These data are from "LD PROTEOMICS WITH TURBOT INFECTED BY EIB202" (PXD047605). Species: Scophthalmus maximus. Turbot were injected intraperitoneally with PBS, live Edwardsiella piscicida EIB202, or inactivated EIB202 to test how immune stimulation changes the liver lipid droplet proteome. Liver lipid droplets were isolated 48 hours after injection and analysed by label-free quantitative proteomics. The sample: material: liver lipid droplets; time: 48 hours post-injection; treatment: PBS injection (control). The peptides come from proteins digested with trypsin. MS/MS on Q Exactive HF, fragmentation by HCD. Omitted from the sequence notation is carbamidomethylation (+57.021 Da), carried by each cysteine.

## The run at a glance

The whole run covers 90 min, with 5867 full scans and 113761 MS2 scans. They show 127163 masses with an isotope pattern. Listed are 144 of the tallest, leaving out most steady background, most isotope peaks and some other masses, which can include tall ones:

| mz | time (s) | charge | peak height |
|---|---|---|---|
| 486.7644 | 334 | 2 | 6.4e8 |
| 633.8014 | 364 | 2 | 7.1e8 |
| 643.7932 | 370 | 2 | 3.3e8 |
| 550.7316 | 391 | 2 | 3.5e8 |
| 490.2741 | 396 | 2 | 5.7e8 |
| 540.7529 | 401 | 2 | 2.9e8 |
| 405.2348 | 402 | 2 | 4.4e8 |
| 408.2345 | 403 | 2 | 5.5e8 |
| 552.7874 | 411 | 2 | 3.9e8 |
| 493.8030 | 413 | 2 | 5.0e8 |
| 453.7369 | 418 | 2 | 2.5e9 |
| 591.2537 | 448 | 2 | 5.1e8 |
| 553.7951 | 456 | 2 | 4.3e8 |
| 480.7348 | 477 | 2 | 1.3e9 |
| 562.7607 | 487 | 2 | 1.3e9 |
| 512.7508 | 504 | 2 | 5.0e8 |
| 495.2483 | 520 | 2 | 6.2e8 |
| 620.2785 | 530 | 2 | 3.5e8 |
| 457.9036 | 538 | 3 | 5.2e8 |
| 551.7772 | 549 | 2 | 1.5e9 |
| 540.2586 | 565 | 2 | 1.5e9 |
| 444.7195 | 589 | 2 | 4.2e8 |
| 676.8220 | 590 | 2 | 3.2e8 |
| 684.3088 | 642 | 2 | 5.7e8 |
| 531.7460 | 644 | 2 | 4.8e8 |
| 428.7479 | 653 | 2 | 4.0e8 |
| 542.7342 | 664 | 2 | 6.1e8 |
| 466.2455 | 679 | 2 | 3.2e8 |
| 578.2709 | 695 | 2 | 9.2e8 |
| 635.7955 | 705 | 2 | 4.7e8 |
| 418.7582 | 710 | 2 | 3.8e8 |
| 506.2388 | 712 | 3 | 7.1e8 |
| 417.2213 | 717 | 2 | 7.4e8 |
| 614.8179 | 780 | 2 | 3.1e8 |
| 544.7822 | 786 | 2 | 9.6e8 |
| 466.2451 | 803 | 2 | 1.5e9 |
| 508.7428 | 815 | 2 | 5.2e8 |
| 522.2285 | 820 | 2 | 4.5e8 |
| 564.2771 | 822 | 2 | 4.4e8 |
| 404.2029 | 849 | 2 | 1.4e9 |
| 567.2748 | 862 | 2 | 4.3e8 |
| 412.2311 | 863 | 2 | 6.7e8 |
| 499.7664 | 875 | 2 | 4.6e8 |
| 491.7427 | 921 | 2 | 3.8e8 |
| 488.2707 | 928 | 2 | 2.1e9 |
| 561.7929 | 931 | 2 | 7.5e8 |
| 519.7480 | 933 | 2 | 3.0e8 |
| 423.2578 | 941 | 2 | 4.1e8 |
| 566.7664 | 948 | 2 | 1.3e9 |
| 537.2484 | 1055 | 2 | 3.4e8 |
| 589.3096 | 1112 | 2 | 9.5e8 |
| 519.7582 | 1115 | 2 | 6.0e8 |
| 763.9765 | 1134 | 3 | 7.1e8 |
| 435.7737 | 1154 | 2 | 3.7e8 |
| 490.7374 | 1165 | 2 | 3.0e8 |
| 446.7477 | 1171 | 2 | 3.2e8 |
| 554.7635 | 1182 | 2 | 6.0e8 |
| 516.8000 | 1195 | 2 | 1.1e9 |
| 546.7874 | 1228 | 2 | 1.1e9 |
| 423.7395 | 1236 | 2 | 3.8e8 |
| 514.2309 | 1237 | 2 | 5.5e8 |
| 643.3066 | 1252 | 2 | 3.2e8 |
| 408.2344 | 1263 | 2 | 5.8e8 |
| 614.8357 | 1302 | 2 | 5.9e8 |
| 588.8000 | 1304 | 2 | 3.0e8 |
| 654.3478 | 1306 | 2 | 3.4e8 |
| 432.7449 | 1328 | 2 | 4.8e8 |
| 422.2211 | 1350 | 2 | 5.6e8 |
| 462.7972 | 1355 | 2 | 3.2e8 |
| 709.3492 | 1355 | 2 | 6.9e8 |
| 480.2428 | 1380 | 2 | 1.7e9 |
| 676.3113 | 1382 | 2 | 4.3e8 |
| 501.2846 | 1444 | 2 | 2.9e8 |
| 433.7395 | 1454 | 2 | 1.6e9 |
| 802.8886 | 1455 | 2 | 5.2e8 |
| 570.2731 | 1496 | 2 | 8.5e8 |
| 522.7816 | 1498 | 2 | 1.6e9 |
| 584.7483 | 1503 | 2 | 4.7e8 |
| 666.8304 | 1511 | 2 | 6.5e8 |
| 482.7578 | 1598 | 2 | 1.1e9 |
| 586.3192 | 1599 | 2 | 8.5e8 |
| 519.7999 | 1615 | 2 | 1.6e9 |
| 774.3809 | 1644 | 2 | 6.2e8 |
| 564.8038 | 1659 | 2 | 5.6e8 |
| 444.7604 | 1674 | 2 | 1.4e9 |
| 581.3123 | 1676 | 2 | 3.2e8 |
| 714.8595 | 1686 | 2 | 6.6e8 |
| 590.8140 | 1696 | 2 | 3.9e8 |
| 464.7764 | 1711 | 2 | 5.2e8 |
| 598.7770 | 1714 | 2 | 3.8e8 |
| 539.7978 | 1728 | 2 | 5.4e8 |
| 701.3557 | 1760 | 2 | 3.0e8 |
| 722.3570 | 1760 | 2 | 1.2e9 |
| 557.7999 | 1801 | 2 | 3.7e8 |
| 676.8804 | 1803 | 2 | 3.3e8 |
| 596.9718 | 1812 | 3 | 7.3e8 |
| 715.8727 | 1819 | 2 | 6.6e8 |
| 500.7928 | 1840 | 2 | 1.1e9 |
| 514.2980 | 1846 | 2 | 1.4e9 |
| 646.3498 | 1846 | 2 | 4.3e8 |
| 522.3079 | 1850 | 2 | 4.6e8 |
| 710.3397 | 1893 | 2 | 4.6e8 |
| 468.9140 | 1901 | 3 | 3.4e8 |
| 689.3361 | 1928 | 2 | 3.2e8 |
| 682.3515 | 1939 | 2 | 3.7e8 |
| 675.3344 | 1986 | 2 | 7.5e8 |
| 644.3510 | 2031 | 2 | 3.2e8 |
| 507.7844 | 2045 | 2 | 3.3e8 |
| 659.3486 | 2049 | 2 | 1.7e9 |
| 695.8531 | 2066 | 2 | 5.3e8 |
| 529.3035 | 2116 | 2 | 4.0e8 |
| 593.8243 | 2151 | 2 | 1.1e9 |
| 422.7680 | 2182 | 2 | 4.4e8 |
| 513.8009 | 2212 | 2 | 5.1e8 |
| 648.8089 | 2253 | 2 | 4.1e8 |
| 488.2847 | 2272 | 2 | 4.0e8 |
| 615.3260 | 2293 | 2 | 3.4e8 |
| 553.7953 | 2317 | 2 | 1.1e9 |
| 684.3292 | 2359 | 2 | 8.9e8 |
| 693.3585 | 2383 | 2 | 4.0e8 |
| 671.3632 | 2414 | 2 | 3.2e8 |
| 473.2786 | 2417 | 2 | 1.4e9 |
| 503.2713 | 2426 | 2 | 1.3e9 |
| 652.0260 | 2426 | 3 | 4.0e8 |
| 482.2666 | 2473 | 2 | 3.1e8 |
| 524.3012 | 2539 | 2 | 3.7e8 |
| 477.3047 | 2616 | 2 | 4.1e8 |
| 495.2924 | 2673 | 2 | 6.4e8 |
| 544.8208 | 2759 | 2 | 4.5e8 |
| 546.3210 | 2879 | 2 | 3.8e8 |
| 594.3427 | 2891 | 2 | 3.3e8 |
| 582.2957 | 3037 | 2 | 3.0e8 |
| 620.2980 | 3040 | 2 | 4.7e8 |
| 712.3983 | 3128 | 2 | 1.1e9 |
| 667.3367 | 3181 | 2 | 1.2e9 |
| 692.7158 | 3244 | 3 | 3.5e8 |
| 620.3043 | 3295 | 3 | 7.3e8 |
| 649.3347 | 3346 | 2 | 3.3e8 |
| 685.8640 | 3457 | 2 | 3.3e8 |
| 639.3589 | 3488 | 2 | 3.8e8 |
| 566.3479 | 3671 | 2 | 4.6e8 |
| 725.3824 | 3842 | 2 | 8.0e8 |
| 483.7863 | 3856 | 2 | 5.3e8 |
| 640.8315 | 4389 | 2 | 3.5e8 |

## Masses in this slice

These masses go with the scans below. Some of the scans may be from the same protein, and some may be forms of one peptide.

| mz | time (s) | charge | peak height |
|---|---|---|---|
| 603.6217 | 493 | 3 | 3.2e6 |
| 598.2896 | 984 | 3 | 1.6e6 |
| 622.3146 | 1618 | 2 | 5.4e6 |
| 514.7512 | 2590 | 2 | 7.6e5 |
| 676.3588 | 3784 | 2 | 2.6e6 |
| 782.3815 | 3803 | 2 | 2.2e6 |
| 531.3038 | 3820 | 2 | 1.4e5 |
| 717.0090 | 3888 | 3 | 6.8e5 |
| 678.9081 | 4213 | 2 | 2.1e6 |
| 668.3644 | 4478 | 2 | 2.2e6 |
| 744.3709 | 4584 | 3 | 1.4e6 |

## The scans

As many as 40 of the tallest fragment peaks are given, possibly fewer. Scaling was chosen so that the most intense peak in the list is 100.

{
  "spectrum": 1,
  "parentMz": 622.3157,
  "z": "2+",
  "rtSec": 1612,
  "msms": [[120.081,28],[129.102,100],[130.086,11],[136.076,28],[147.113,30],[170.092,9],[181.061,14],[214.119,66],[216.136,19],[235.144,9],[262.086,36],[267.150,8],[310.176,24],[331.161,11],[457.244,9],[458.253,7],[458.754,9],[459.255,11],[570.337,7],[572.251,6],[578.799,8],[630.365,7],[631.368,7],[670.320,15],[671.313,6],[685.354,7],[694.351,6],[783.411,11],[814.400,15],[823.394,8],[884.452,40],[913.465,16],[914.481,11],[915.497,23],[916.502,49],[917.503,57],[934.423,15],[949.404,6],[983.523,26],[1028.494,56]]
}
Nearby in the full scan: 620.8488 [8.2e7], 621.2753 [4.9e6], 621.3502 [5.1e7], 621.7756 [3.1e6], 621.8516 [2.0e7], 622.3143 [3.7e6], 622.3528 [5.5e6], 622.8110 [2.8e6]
Matched peaks: 129.102: y1-H2O; 1028.494: y8; 147.113: y1; 136.076: immonium Y; 120.081: immonium F; 310.176: y2; 216.136: b2; 913.465: y7; 814.400: y6; 331.161: b3; 130.086: y1-NH3; 457.244: y3; 578.799: y9²⁺; 685.354: y5
Leading candidate: SKDVEDLFYK
ID confidence: confident
Likely interfering peptide: NM(ox)VTLTCYVK (2+, m/z 622.80): 262.086: b2; 670.320: y5; 783.411: y6; 884.452: y7; 983.523: y8

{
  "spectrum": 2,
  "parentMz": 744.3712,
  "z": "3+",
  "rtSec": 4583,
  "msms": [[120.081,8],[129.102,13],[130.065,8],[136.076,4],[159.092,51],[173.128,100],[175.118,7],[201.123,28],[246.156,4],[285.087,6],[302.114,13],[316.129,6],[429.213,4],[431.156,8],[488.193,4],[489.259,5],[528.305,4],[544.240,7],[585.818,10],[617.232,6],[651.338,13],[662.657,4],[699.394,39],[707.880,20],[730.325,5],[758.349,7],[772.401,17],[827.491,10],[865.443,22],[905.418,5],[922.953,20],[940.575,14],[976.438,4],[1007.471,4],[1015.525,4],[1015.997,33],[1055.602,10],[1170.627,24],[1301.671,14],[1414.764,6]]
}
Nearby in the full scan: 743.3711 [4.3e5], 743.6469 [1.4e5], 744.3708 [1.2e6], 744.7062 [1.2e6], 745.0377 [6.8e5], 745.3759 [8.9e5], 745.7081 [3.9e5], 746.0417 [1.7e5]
Matched peaks: 173.128: a2; 159.092: immonium W; 699.394: y5; 201.123: b2; 940.575: y7; 302.114: int. WD; 827.491: y6; 1055.602: y8; 431.156: int. DWE; 175.118: y1; 544.240: int. DWEL; 316.129: int. WE; 489.259: y3; 488.193: int. WDW; 528.305: y8²⁺; 429.213: int. WEL
Leading candidate: TVWDWELMNDIKPIWQR as its M+1 isotope
ID confidence: fairly confident

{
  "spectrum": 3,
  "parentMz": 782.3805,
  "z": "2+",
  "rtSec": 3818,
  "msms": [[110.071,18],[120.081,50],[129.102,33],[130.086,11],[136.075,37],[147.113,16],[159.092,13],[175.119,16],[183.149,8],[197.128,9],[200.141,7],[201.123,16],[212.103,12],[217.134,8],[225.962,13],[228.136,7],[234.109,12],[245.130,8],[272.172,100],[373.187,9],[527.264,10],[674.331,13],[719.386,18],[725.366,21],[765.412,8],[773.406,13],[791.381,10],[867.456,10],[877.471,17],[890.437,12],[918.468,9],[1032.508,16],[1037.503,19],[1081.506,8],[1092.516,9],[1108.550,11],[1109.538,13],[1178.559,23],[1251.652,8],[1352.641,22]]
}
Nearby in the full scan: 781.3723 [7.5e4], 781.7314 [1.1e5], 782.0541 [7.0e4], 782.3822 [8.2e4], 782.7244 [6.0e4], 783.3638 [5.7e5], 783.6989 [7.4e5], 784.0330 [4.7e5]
Matched peaks: 272.172: y2; 120.081: immonium F; 1352.641: y11; 725.366: y12²⁺; 1037.503: y8; 175.119: y1; 674.331: b7; 773.406: b8; 890.437: y7; 212.103: b3; 1108.550: y9; 791.381: y6; 527.264: b6; 217.134: int. PF-CO; 245.130: int. PF; 228.136: int. VQ; 200.141: int. VQ-CO
Leading candidate: GGPPFAFVQFEDPR
ID confidence: confident

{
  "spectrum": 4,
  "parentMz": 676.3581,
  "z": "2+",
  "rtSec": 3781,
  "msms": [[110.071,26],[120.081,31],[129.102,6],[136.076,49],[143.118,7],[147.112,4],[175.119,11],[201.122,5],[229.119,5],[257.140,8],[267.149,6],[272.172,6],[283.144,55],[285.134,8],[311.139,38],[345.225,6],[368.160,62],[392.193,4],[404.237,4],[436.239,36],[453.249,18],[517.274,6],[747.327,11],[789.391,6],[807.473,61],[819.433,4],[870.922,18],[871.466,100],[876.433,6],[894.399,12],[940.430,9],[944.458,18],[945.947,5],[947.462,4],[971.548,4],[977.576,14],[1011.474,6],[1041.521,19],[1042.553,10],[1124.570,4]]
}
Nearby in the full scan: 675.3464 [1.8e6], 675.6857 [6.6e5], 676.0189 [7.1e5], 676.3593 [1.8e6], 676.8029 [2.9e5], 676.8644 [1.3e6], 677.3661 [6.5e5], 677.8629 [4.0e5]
Matched peaks: 871.466: y7; 368.160: b3; 807.473: y7-CH4SO; 283.144: a2; 136.076: immonium Y; 311.139: b2; 436.239: y7²⁺; 120.081: immonium F; 977.576: y9-CH4SO; 175.119: y1; 272.172: y2; 404.237: y7-CH4SO²⁺
Leading candidate: YFGIPM(ox)EILPR
ID confidence: confident

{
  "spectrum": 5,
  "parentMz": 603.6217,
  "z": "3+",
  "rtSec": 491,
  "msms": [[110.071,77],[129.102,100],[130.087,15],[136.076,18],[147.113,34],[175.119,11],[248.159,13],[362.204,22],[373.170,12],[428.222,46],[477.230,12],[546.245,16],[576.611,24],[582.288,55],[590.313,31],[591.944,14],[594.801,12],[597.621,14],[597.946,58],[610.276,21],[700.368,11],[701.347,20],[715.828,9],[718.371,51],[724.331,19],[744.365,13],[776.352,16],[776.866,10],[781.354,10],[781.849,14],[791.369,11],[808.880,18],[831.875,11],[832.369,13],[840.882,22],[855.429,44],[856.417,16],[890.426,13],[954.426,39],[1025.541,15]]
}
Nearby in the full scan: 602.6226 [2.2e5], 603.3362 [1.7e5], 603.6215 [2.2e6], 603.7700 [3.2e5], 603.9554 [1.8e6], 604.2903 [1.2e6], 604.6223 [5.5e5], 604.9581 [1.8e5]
Matched peaks: 129.102: y1-H2O; 110.071: immonium H; 597.946: prec-NH3³⁺; 582.288: prec-CH4SO³⁺; 718.371: y6; 428.222: y7²⁺; 855.429: y7; 954.426: b8; 147.113: y1; 590.313: y5; 840.882: y14²⁺; 362.204: y3; 610.276: b10²⁺; 701.347: y6-NH3; 724.331: b12²⁺; 808.880: y14-CH4SO²⁺; 136.076: immonium Y; 776.352: y13²⁺; 546.245: b9²⁺; 130.087: y1-NH3; 1025.541: y9; 781.849: b13²⁺ M+1; 597.621: prec-H2O³⁺; 890.426: b8-CH4SO; 832.369: y14-NH3²⁺; 744.365: y13-CH4SO²⁺; 248.159: y2; 477.230: y4; 373.170: b3; 594.801: y10²⁺; 831.875: b14²⁺; 700.368: y6-H2O; 781.354: b13²⁺; 715.828: b12-NH3²⁺
Leading candidate: KEDM(ox)TYAVHQLDNTK
ID confidence: confident

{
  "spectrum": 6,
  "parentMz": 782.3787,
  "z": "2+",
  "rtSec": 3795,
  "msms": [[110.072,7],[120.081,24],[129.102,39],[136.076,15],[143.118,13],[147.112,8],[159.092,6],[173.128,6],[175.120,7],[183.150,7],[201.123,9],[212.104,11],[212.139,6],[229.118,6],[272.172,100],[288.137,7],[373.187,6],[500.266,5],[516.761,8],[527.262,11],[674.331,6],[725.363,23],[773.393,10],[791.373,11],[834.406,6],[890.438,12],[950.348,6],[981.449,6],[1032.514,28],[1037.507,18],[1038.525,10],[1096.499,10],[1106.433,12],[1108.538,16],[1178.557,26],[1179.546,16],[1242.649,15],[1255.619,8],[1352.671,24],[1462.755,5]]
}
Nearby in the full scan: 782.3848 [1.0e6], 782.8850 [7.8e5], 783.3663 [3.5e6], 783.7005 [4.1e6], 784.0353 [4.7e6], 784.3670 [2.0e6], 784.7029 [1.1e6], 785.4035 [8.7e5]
Same precursor as scan 3 and at about the same time. Recurring here: scan 3's y1, y2, y6, y7, y8, y9, y11 and y12²⁺.
Matched peaks: 272.172: y2; 120.081: immonium F; 1352.671: y11; 725.363: y12²⁺; 1037.507: y8; 1108.538: y9; 890.438: y7; 212.104: b3; 791.373: y6; 527.262: b6; 773.393: b8; 1255.619: y10; 175.120: y1; 674.331: b7
Leading candidate: GGPPFAFVQFEDPR
ID confidence: fairly confident

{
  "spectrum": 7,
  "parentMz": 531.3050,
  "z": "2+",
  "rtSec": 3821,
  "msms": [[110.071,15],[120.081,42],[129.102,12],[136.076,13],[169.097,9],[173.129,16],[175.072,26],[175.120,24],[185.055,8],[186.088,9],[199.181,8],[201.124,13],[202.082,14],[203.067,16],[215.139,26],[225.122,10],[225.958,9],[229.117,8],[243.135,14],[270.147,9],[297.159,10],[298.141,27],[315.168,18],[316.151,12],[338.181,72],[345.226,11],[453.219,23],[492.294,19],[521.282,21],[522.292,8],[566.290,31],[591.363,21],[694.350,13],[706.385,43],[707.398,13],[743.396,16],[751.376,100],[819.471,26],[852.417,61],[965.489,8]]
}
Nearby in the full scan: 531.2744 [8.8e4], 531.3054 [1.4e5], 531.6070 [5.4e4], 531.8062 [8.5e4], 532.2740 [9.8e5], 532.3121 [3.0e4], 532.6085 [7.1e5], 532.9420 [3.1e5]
Matched peaks: 706.385: y6; 120.081: immonium F; 215.139: a2; 819.471: y7; 175.120: y1; 591.363: y5; 492.294: y4; 243.135: b2; 345.226: y3; 225.122: b2-H2O
Leading candidate: ELIDVFGIR
ID confidence: confident

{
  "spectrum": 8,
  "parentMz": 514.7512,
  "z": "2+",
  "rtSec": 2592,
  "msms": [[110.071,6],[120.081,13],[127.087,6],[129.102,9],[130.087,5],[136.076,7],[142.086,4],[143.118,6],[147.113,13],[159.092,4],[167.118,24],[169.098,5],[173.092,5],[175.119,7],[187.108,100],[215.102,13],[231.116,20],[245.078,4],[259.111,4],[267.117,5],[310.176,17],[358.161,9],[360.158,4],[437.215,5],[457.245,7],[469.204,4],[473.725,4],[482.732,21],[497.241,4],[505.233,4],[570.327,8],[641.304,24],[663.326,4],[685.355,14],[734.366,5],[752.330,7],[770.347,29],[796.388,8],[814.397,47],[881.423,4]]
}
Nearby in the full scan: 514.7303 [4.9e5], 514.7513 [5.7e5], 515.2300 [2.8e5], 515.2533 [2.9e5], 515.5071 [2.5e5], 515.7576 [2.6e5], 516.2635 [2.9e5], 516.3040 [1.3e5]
Against scan 1, the neutral mass is about 215.13 Da lighter. Recurring here: scan 1's y1, y2, y3, y5 and y6.
Matched peaks: 187.108: a2; 814.397: y6; 310.176: y2; 685.355: y5; 147.113: y1; 215.102: b2; 120.081: immonium F; 129.102: y1-H2O; 358.161: int. EDL; 796.388: y6-H2O; 570.327: y4; 457.245: y3; 136.076: immonium Y; 130.087: y1-NH3; 245.078: int. ED
Leading candidate: DVEDLFYK
ID confidence: confident

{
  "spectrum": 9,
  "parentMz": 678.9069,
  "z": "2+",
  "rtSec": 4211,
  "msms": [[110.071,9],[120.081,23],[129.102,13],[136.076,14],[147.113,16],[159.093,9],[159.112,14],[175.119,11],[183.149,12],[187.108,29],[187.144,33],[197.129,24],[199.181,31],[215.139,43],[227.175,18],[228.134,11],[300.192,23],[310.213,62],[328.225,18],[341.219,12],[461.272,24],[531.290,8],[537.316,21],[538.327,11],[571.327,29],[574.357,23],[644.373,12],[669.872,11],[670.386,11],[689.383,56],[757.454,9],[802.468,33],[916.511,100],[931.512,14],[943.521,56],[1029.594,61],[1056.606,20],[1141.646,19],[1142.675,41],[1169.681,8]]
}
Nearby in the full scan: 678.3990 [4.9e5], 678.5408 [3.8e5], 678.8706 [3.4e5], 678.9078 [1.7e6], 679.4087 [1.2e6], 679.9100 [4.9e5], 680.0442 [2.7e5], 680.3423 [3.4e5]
Matched peaks: 916.511: y8; 310.213: b3-H2O; 1029.594: y9; 689.383: y6; 215.139: b2; 1142.675: y10; 187.144: a2; 802.468: y7; 199.181: int. LL-CO; 461.272: y4; 197.129: b2-H2O; 574.357: y5; 227.175: int. LL; 328.225: b3; 147.113: y1; 129.102: y1-H2O; 341.219: int. LLN; 228.134: int. LN; 538.327: b5-NH3
Leading candidate: LTLLNIDISNIK
ID confidence: confident

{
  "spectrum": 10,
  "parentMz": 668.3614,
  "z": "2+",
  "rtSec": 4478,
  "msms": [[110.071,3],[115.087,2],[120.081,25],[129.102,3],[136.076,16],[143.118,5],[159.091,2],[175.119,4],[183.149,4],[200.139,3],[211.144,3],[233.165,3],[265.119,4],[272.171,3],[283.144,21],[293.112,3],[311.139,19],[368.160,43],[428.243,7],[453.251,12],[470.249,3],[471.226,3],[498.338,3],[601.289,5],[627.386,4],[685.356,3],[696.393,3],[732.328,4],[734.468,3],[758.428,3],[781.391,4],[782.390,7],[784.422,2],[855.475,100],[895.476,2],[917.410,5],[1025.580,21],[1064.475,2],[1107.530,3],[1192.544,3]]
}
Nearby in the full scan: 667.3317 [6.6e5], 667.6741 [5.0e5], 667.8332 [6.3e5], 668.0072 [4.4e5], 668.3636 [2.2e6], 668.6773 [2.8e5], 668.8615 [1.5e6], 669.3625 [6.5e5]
Compared with scan 4, the neutral mass is about 15.99 Da lighter. The peaks in common include scan 4's b2, b3, y1 and y2. Shifted by that mass, divided by the ion's charge: that scan's y7 to 855.475, y7²⁺ to 428.243.
Matched peaks: 855.475: y7; 368.160: b3; 120.081: immonium F; 283.144: a2; 1025.580: y9; 311.139: b2; 136.076: immonium Y; 428.243: y7²⁺; 175.119: y1; 627.386: y5; 758.428: y6; 471.226: int. IPME; 272.171: y2; 498.338: y4
Leading candidate: YFGIPMEILPR
ID confidence: confident
Likely interfering peptide: LPITGDVIGAFGQMMSAHR (3+, m/z 667.67): 211.144: b2; 470.249: y4; 601.289: y5; 696.393: b7; 732.328: y6; 917.410: y8; 1064.475: y9

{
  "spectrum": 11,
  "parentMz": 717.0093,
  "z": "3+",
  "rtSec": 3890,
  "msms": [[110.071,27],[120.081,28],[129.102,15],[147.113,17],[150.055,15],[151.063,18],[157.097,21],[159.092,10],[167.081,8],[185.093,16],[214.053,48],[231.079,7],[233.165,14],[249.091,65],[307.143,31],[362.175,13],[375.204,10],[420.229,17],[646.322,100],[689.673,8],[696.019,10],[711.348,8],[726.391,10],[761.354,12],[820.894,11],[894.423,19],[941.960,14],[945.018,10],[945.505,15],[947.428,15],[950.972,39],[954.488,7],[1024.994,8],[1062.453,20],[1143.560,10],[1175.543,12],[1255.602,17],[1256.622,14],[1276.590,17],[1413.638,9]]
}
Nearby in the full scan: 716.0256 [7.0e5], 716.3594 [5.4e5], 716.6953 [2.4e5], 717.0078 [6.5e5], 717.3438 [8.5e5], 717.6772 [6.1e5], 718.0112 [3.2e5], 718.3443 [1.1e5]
Matched peaks: 646.322: y5; 249.091: b2; 950.972: y15²⁺; 307.143: y2; 120.081: immonium F; 110.071: immonium H; 1062.453: y8; 894.423: y14²⁺; 1276.590: y10; 420.229: y3; 147.113: y1; 185.093: b2-CH4SO; 129.102: y1-H2O; 947.428: y7; 941.960: y15-H2O²⁺; 362.175: b3; 1175.543: y9; 761.354: y6; 820.894: y13²⁺; 375.204: int. LFN; 159.092: immonium W; 1413.638: y11; 231.079: b2-H2O
Leading candidate: TM(ox)LFNIHTLDWDPELCK
ID confidence: confident

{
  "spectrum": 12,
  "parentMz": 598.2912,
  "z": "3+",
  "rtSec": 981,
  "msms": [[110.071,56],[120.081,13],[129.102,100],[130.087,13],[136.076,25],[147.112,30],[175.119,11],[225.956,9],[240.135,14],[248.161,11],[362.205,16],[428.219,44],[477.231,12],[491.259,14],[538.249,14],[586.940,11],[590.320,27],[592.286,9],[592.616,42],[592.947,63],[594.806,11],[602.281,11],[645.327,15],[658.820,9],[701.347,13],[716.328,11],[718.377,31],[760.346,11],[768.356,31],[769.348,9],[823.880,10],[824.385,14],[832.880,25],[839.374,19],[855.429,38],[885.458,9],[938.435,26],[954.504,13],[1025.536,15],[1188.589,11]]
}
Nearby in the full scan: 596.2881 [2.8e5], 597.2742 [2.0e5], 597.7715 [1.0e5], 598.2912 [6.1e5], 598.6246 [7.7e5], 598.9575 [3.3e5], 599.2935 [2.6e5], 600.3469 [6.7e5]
Relative to scan 5, this peptide measures about 15.99 Da lighter. Recurring here: that scan's y3, y4, y5, y6, y7, y7²⁺, y9 and y10²⁺. Moved by the same mass, divided by the ion's charge: that scan's b8 to 938.435, b9²⁺ to 538.249, b10²⁺ to 602.281, b12²⁺ to 716.328, b14²⁺ to 823.880.
Matched peaks: 129.102: y1-H2O; 592.947: prec-NH3³⁺ M+1; 110.071: immonium H; 428.219: y7²⁺; 592.616: prec-NH3³⁺; 855.429: y7; 718.377: y6; 768.356: y13²⁺; 147.112: y1; 590.320: y5; 938.435: b8; 832.880: y14²⁺; 136.076: immonium Y; 839.374: b7; 362.205: y3; 1025.536: y9; 645.327: y11²⁺; 824.385: y14-NH3²⁺; 538.249: b9²⁺; 240.135: b2-H2O; 130.087: y1-NH3; 954.504: y8; 701.347: y6-NH3; 477.231: y4; 248.161: y2; 1188.589: y10; 594.806: y10²⁺; 716.328: b12²⁺; 602.281: b10²⁺; 823.880: b14²⁺; 592.286: prec-H2O³⁺; 658.820: b11²⁺
Leading candidate: KEDMTYAVHQLDNTK
ID confidence: confident

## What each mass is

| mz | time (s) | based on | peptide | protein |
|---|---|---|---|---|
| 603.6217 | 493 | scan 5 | KEDM(ox)TYAVHQLDNTK | Splicing factor, arginine/serine-rich 1 (A0A6A4SXP4) |
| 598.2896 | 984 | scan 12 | KEDMTYAVHQLDNTK | Splicing factor, arginine/serine-rich 1 (A0A6A4SXP4) |
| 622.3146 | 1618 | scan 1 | SKDVEDLFYK | Splicing factor, arginine/serine-rich 1 (A0A6A4SXP4) |
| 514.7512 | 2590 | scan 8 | DVEDLFYK | Splicing factor, arginine/serine-rich 1 (A0A6A4SXP4) |
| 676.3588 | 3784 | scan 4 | YFGIPM(ox)EILPR | glycerol kinase (A0A2U9AWK2) |
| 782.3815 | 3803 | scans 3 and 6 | GGPPFAFVQFEDPR | Splicing factor, arginine/serine-rich 1 (A0A6A4SXP4) |
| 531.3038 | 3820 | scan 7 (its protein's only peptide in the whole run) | ELIDVFGIR | nsmce4a (rests on one peptide) |
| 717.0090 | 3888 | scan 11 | TM(ox)LFNIHTLDWDPELCK | glycerol kinase (A0A2U9AWK2) |
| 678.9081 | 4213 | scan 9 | LTLLNIDISNIK | glycerol kinase (A0A2U9AWK2) |
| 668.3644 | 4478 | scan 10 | YFGIPMEILPR | glycerol kinase (A0A2U9AWK2) |
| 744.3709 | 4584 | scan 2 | TVWDWELMNDIKPIWQR as its M+1 isotope | hsp90b1 |

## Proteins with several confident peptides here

- Scans 1, 3, 5, 6, 8 and 12: 4 peptides of Splicing factor, arginine/serine-rich 1 (F2P81_008851, A0A6A4SXP4). These scans cover residues 79-88, 102-115 and 222-236 of its 305 residues.
- Scans 4, 9, 10 and 11: 3 peptides of glycerol kinase (SMAX5B_006854, A0A2U9AWK2). These scans cover residues 76-87 and 207-234 of its 960 residues.